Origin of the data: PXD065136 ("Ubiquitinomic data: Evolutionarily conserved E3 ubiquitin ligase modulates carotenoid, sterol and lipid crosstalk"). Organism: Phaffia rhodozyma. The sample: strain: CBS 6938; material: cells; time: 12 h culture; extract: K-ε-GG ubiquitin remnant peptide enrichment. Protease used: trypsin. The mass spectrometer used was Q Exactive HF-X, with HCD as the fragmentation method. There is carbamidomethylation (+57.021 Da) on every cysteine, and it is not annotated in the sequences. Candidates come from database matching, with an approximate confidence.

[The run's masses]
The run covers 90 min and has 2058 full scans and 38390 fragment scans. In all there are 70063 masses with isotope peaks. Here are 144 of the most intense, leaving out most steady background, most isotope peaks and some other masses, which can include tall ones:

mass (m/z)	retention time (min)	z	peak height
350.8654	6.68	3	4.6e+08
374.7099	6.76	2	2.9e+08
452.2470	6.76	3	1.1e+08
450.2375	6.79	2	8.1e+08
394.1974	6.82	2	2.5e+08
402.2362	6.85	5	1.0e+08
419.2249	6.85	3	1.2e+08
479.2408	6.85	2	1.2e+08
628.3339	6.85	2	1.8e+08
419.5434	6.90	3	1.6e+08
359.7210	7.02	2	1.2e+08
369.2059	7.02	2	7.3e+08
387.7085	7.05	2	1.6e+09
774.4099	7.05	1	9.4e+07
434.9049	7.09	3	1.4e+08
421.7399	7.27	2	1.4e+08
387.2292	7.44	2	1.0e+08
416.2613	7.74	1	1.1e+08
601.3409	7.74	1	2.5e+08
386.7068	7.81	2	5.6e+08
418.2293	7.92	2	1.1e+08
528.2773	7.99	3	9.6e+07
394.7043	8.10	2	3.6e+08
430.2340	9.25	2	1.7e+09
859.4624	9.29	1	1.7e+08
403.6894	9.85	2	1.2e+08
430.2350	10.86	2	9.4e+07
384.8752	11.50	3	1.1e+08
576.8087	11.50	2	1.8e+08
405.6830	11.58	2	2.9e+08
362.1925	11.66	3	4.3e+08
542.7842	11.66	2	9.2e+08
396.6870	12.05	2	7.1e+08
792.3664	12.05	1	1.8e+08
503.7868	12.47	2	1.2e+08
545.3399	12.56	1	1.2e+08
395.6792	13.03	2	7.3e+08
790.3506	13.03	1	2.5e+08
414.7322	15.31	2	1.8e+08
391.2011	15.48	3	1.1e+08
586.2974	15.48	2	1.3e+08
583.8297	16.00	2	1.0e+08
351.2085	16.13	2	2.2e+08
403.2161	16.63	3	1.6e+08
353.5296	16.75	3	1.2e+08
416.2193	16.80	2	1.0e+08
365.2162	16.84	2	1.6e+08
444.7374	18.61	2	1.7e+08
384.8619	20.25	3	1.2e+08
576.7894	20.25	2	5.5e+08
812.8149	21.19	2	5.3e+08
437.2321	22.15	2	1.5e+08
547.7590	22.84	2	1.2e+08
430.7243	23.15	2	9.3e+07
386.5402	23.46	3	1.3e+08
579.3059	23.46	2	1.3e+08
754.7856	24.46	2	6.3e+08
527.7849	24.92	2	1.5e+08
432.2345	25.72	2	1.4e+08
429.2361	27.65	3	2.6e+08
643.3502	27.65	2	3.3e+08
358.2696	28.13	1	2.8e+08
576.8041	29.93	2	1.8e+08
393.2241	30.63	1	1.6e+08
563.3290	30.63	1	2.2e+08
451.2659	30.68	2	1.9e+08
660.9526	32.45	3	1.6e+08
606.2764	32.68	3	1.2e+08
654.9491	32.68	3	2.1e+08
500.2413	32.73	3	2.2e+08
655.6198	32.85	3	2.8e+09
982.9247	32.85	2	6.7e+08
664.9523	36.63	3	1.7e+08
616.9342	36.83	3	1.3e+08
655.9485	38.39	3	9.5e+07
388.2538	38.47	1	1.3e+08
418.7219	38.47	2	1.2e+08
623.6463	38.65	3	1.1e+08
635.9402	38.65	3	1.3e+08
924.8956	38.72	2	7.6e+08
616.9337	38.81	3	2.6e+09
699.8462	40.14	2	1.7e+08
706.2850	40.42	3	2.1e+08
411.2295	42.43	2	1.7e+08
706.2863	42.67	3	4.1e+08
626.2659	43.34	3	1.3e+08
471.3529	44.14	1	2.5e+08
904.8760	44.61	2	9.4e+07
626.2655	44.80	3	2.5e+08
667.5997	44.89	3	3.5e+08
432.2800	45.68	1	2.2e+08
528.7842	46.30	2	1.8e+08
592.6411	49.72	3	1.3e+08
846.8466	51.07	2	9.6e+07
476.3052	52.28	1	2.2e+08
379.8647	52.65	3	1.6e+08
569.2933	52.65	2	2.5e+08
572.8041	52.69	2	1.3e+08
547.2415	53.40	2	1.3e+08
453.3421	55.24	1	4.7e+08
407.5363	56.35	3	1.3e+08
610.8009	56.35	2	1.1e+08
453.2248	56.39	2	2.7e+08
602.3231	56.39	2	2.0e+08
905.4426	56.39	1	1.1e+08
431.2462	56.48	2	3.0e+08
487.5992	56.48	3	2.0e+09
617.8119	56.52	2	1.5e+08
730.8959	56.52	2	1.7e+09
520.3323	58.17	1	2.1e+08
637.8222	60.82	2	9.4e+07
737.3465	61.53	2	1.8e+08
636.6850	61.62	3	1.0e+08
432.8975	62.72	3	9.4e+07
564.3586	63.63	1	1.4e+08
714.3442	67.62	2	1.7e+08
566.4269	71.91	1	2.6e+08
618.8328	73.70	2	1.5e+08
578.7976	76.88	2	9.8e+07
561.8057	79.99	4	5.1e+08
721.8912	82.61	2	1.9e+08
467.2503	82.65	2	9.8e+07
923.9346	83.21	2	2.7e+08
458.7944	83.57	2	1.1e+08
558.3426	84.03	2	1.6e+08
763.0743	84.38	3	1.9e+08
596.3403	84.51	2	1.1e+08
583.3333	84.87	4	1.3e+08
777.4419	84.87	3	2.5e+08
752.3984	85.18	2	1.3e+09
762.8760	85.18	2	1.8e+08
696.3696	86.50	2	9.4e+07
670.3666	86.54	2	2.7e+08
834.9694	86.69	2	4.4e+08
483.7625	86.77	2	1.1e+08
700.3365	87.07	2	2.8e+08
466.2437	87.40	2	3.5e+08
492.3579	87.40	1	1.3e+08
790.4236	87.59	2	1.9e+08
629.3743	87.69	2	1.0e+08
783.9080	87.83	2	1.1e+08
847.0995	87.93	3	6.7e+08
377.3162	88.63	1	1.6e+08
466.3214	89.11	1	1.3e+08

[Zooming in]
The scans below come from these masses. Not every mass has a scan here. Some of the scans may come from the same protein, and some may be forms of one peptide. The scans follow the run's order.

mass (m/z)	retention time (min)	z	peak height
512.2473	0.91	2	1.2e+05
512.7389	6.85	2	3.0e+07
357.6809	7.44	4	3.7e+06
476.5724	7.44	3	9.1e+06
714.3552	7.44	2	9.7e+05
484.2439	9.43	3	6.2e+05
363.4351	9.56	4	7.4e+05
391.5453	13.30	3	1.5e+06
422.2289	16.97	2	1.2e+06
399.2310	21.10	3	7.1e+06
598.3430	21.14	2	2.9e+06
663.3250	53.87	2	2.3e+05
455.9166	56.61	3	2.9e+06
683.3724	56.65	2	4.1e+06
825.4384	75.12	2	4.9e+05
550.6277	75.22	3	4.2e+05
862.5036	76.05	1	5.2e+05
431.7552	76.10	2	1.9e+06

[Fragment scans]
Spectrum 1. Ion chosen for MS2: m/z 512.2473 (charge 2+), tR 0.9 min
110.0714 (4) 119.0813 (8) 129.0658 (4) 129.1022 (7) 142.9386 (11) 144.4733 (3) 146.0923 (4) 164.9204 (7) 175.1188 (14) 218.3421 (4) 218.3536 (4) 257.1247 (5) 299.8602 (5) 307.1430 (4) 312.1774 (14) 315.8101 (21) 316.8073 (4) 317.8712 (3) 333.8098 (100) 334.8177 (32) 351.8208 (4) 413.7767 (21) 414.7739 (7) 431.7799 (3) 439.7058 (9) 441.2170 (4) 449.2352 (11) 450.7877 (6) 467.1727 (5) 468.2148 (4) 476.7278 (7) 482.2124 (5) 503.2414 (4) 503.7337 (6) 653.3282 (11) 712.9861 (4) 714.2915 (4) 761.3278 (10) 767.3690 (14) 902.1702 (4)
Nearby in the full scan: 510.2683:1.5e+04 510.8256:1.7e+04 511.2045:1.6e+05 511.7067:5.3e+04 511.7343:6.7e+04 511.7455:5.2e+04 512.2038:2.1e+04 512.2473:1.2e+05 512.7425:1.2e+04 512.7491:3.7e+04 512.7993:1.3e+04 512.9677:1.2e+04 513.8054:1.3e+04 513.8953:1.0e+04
Leading candidate: AGQNGFHHR
ID confidence: firm
Fragment ions:
imm(H) 110.0714
b2 129.0658
y1 175.1188
b3 257.1247
y2 312.1774
y7-NH3(2+) 439.7058
y3 449.2352
y8-NH3(2+) 468.2148
y8(2+) 476.7278
parent-H2O(2+) 503.2414
parent-NH3(2+) 503.7337
y5 653.3282
y6 767.3690

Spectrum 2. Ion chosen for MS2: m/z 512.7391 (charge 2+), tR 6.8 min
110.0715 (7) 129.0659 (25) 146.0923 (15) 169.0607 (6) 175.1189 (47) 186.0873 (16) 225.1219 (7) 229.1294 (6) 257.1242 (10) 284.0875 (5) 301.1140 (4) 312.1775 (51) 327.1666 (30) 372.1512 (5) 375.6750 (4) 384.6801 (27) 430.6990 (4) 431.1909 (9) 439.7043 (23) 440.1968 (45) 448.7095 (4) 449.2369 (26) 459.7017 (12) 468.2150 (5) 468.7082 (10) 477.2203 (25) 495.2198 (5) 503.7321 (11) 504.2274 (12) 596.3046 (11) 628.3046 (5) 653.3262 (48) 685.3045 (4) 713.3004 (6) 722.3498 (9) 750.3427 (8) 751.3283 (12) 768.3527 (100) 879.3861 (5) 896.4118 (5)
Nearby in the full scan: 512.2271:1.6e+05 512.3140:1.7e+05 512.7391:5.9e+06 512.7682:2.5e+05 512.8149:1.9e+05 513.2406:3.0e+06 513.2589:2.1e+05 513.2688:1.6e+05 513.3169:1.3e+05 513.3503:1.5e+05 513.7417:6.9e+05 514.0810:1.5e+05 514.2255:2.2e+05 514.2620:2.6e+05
Relative to scan 1, this peptide measures about 0.98 Da heavier. Shared peaks include scan 1's b2, b3, y1, y2, y3 and y5. Moved by the same mass, divided by the ion's charge: scan 1's y6 to 768.3527, y8(2+) to 477.2203.
Leading candidate: AGQN[Deamidated]GFHHR
ID confidence: firm
Fragment ions:
imm(H) 110.0715
b2 129.0659
y1 175.1189
GQ internal 186.0873
a3 229.1294
b3 257.1242
GQN[Deamidated] internal 301.1140
y2 312.1775
y5(2+) 327.1666
b4 372.1512
y6(2+) 384.6801
y7-NH3(2+) 440.1968
y7(2+) 448.7095
y3 449.2369
y8-NH3(2+) 468.7082
y8(2+) 477.2203
parent-H2O(2+) 503.7321
parent-NH3(2+) 504.2274
y4 596.3046
y5 653.3262
a7 685.3045
b7 713.3004
y6-NH3 751.3283
y6 768.3527
y7-NH3 879.3861
y7 896.4118

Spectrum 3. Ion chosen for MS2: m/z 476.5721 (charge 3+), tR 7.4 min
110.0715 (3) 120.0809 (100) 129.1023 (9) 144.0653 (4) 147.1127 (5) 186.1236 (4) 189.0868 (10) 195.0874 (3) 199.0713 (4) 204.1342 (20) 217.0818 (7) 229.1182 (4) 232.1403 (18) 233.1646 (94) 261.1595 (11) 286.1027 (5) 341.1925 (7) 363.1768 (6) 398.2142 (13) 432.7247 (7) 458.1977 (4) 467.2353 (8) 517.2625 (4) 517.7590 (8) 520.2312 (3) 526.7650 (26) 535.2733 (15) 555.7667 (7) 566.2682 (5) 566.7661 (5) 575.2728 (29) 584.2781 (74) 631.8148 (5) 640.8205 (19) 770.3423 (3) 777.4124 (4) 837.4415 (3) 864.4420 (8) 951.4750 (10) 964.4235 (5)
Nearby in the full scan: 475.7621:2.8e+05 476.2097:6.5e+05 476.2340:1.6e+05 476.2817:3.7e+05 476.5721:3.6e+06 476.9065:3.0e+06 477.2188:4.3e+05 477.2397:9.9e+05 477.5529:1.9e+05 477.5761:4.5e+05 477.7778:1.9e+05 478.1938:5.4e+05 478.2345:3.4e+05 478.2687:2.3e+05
Leading candidate: FIDTSSK[GG]HGHGK
ID confidence: firm
Fragment ions:
imm(H) 110.0715
imm(F) 120.0809
y1-H2O 129.1023
y1 147.1127
y2-H2O 186.1236
TS internal 189.0868
HG internal 195.0874
DT-H2O internal 199.0713
y2 204.1342
DT internal 217.0818
ID internal 229.1182
a2 233.1646
b2 261.1595
y3 341.1925
y4 398.2142
y7(2+) 432.7247
y8-H2O(2+) 467.2353
y9-H2O(2+) 517.7590
y9(2+) 526.7650
y5 535.2733
y10-H2O(2+) 575.2728
y10(2+) 584.2781
y11-H2O(2+) 631.8148
y11(2+) 640.8205
y6 777.4124
y7 864.4420
y8 951.4750

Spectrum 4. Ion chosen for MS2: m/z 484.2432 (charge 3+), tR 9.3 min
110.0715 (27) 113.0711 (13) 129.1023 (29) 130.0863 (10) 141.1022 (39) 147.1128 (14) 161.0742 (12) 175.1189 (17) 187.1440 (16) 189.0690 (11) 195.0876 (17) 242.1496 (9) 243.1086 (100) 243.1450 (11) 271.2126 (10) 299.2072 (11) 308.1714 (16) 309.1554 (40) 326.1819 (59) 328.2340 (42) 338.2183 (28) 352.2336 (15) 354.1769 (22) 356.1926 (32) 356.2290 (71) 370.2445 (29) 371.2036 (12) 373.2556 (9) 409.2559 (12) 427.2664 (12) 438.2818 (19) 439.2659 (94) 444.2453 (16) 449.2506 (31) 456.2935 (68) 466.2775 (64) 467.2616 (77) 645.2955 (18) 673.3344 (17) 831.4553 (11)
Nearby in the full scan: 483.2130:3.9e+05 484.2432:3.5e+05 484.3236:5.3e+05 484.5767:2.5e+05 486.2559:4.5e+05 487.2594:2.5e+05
Leading candidate: HGHGK[GG]FQTPAEK
ID confidence: good
Fragment ions:
imm(H) 110.0715
y1-H2O 129.1023
y1-NH3 130.0863
y1 147.1128
b2 195.0876
y4 444.2453

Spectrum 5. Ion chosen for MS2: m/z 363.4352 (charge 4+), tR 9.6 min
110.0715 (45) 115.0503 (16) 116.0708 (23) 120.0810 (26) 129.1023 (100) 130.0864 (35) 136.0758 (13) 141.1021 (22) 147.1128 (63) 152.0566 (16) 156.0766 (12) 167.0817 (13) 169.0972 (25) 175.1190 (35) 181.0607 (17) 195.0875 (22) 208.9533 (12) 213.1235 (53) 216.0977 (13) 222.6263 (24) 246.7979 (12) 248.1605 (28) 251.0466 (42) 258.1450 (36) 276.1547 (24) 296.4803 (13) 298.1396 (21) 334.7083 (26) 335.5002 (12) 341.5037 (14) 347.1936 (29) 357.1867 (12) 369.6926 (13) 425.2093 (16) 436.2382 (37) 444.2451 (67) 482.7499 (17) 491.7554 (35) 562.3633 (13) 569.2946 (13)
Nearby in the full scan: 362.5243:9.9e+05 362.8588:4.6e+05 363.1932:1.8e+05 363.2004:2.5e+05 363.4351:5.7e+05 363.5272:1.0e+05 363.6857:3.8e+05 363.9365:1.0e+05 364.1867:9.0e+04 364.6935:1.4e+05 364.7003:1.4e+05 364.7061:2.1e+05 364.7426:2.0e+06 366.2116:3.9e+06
Same neutral mass as scan 4, at another charge and at about the same time. Recurring here: scan 4's b2, y1 and y4.
Leading candidate: HGHGK[GG]FQTPAEK
ID confidence: good
Fragment ions:
imm(H) 110.0715
imm(F) 120.0810
y1-H2O 129.1023
y1-NH3 130.0864
y1 147.1128
b2 195.0875
y4(2+) 222.6263
y2-H2O 258.1450
y2 276.1547
PAE internal 298.1396
y3 347.1936
y4 444.2451

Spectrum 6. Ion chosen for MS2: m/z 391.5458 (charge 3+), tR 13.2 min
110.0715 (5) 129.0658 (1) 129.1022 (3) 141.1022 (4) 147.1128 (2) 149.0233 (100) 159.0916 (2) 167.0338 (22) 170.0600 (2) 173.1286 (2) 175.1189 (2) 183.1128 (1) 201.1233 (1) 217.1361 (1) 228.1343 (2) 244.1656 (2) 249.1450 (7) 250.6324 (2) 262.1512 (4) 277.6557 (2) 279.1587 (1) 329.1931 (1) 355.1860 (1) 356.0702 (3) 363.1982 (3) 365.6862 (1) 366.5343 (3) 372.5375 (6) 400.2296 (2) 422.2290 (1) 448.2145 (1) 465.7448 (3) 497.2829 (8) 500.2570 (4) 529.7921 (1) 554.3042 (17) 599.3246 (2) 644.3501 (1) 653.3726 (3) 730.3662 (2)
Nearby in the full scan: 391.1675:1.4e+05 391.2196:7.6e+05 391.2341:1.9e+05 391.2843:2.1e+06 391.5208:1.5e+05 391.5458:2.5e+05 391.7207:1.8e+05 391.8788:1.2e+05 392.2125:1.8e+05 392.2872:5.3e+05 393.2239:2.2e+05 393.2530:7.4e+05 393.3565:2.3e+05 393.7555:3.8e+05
Leading candidate: K[GG]SLMVHTSR
ID confidence: good
Fragment ions:
imm(H) 110.0715
y1 175.1189
y4(2+) 250.6324
y2 262.1512
y3 363.1982
y6(2+) 365.6862
y7(2+) 422.2290
y8(2+) 465.7448
y4 500.2570
y5 599.3246
y6 730.3662

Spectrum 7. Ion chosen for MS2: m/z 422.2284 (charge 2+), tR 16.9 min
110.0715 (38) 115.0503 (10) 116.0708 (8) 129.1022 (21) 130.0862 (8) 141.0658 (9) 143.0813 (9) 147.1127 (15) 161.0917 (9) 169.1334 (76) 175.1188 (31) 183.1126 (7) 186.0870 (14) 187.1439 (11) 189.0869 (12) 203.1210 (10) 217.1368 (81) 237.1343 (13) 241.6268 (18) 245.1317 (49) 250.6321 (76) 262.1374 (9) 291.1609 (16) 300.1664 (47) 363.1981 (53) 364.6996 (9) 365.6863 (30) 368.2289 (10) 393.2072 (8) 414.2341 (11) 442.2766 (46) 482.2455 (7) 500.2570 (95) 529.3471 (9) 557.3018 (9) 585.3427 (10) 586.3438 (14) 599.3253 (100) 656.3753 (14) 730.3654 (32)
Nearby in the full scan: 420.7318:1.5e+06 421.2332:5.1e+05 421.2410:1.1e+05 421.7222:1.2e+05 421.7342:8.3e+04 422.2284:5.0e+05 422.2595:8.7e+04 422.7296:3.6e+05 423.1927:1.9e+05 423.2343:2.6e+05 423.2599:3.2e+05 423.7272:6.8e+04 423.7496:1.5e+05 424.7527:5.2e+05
Compared with scan 6, the neutral mass is about 329.17 Da lighter. Recurring here: that scan's y1, y3, y4, y4(2+), y5, y6 and y6(2+).
Leading candidate: LMVHTSR
ID confidence: firm
Fragment ions:
imm(H) 110.0715
TS-CO internal 161.0917
y1 175.1188
TS internal 189.0869
a2 217.1368
VH internal 237.1343
y4-H2O(2+) 241.6268
b2 245.1317
y4(2+) 250.6321
y5-H2O(2+) 291.1609
y5(2+) 300.1664
y3 363.1981
y6(2+) 365.6863
y4-H2O 482.2455
y4 500.2570
y5 599.3253
y6 730.3654

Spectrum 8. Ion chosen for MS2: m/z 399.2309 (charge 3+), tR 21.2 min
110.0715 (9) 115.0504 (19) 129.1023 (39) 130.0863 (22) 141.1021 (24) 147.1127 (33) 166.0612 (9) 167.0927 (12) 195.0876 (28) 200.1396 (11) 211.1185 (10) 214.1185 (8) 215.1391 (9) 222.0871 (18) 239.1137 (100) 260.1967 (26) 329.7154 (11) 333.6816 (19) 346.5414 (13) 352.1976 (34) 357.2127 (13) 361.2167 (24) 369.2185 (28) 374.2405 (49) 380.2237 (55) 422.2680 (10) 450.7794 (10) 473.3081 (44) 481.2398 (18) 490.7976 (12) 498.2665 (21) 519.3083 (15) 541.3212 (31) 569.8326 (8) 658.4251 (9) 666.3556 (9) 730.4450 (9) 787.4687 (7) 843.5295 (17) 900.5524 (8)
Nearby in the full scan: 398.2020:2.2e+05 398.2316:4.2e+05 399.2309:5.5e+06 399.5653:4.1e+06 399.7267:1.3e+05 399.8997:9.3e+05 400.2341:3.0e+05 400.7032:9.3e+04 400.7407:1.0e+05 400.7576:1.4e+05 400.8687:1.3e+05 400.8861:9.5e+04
Leading candidate: THLEK[GG]VNLK
ID confidence: firm
Fragment ions:
imm(H) 110.0715
y1-H2O 129.1023
y1-NH3 130.0863
y1 147.1127
a2 211.1185
VN internal 214.1185
b2 239.1137
y2 260.1967
b3 352.1976
y3-NH3 357.2127
y3 374.2405
y4 473.3081
b4 481.2398

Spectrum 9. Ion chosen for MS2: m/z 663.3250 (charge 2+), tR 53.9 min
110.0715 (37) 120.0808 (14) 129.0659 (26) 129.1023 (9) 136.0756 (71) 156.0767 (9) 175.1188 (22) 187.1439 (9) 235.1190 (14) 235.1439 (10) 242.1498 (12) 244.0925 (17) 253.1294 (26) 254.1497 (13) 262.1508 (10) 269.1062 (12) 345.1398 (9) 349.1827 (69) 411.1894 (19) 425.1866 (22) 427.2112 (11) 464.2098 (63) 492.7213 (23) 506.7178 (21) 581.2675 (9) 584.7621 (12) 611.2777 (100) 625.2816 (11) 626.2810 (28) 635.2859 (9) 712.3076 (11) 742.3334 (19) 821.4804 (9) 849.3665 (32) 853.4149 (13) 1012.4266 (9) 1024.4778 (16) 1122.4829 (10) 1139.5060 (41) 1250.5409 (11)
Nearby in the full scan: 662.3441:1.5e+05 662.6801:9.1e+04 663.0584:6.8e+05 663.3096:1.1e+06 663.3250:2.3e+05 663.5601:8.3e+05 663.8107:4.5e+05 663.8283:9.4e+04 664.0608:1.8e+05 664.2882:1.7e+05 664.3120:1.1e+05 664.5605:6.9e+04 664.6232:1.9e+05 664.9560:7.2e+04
Leading candidate: K[GG]NINPMGGFPH
ID confidence: tentative
Fragment ions:
imm(H) 110.0715
imm(F) 120.0808
y1 156.0767
y2-H2O 235.1190
y2 253.1294
y7 742.3334

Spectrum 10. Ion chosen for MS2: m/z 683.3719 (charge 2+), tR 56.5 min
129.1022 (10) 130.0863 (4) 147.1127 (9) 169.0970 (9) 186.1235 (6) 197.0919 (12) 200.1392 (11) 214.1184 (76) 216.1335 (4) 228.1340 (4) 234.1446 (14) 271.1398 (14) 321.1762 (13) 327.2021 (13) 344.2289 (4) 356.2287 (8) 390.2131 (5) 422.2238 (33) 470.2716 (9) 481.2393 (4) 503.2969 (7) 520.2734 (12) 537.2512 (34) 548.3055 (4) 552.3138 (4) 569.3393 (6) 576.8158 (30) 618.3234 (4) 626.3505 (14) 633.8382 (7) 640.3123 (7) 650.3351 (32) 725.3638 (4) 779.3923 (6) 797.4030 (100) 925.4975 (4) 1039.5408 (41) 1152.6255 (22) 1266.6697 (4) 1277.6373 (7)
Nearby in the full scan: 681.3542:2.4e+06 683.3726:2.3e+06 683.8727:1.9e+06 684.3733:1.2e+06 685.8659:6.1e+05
Leading candidate: VNLK[GG]FIDTSSK
ID confidence: firm
Fragment ions:
y1-H2O 129.1022
y1-NH3 130.0863
y1 147.1127
a2 186.1235
b2-NH3 197.0919
NL-CO internal 200.1392
b2 214.1184
y2-H2O 216.1335
NL internal 228.1340
y2 234.1446
y3 321.1762
b3 327.2021
LK[GG] internal 356.2287
K[GG]F internal 390.2131
y4 422.2238
NLK[GG] internal 470.2716
LK[GG]F internal 503.2969
y8(2+) 520.2734
y5 537.2512
b4-NH3 552.3138
b4 569.3393
y9(2+) 576.8158
K[GG]FID internal 618.3234
y10(2+) 633.8382
y6 650.3351
y7-H2O 779.3923
y7 797.4030
y8 1039.5408
y9 1152.6255
y10 1266.6697

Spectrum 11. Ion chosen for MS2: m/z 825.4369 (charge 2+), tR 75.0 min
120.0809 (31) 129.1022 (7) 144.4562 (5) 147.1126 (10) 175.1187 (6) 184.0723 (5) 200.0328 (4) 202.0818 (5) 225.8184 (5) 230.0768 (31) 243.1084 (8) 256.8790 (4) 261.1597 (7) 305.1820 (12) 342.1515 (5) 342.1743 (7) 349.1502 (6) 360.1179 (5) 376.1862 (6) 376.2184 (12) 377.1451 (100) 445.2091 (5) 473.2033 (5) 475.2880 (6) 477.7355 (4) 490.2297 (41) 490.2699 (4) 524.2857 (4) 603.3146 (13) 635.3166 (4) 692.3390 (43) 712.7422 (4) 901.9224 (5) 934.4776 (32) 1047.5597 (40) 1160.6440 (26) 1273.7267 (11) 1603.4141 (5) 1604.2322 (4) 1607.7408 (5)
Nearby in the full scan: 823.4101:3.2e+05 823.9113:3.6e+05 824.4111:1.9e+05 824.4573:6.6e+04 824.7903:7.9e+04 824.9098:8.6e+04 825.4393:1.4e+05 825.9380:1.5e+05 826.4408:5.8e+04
Leading candidate: NDFLILK[GG]GCVAGTK
ID confidence: firm
Fragment ions:
imm(F) 120.0809
y1-H2O 129.1022
y1 147.1126
a2 202.0818
b2 230.0768
FL internal 261.1597
y3 305.1820
a3 349.1502
b3-NH3 360.1179
DFL internal 376.1862
y4 376.2184
b3 377.1451
b4-NH3 473.2033
y5 475.2880
b4 490.2297
y9(2+) 524.2857
b5 603.3146
y6 635.3166
y7 692.3390
y8 934.4776
y9 1047.5597
y10 1160.6440
y11 1273.7267

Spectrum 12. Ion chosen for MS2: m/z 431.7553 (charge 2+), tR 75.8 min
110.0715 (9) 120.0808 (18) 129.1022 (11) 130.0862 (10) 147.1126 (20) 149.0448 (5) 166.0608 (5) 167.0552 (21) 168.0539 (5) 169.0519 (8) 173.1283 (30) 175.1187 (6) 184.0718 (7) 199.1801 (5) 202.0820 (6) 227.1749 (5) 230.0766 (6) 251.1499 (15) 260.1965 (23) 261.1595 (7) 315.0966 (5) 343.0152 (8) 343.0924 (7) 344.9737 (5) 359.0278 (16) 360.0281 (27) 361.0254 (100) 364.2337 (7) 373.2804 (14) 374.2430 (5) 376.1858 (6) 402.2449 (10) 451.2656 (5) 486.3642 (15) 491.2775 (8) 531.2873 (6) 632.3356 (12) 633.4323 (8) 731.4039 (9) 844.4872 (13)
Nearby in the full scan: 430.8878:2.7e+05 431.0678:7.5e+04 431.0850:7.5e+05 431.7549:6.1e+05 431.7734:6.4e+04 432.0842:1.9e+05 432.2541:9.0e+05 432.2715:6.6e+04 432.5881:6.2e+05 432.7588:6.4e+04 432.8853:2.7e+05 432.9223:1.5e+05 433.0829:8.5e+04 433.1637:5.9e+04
Against scan 11, the neutral mass is about 787.36 Da lighter. Shared peaks include scan 11's b2 and y1. Shifted by that mass: scan 11's y9 to 260.1965 (y2 here), y10 to 373.2804 (y3 here), y11 to 486.3642 (y4 here).
Leading candidate: NDFLILK
ID confidence: firm
Fragment ions:
imm(F) 120.0808
y1-H2O 129.1022
y1-NH3 130.0862
y1 147.1126
a2 202.0820
b2 230.0766
y2 260.1965
y3 373.2804
FLI internal 374.2430
DFL internal 376.1858
y4 486.3642
y5 633.4323

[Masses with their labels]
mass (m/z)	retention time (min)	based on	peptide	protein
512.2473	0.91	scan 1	AGQNGFHHR	60s ribosomal protein l3 (A0A0F7SSD0)
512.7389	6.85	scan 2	AGQN[Deamidated]GFHHR	60s ribosomal protein l3 (A0A0F7SSD0)
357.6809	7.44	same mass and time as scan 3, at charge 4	FIDTSSK[GG]HGHGK	60s ribosomal protein l3 (A0A0F7SSD0)
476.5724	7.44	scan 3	FIDTSSK[GG]HGHGK	60s ribosomal protein l3 (A0A0F7SSD0)
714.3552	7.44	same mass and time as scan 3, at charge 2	FIDTSSK[GG]HGHGK	60s ribosomal protein l3 (A0A0F7SSD0)
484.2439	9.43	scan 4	HGHGK[GG]FQTPAEK	60s ribosomal protein l3 (A0A0F7SSD0)
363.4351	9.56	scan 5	HGHGK[GG]FQTPAEK	60s ribosomal protein l3 (A0A0F7SSD0)
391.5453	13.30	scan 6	K[GG]SLMVHTSR	60s ribosomal protein l3 (A0A0F7SSD0)
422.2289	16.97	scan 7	LMVHTSR	60s ribosomal protein l3 (A0A0F7SSD0)
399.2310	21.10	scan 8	THLEK[GG]VNLK	60s ribosomal protein l3 (A0A0F7SSD0)
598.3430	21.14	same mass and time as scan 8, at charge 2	THLEK[GG]VNLK	60s ribosomal protein l3 (A0A0F7SSD0)
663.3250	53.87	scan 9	K[GG]NINPMGGFPH (uncertain)	60s ribosomal protein l3 (A0A0F7SSD0), if the peptide is right
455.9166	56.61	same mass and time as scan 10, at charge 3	VNLK[GG]FIDTSSK	60s ribosomal protein l3 (A0A0F7SSD0)
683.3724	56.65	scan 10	VNLK[GG]FIDTSSK	60s ribosomal protein l3 (A0A0F7SSD0)
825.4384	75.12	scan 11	NDFLILK[GG]GCVAGTK	60s ribosomal protein l3 (A0A0F7SSD0)
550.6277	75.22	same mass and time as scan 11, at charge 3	NDFLILK[GG]GCVAGTK	60s ribosomal protein l3 (A0A0F7SSD0)
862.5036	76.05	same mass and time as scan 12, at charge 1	NDFLILK	60s ribosomal protein l3 (A0A0F7SSD0)
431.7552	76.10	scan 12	NDFLILK	60s ribosomal protein l3 (A0A0F7SSD0)

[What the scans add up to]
- Scans 1, 2, 3, 4, 5, 6, 7, 8, 10, 11 and 12: 9 peptides of 60s ribosomal protein l3 (A0A0F7SSD0, Phaffia rhodozyma). These scans cover residues 268-276, 320-333 and 341-377 of its 388 residues. Scan 9 may belong here too.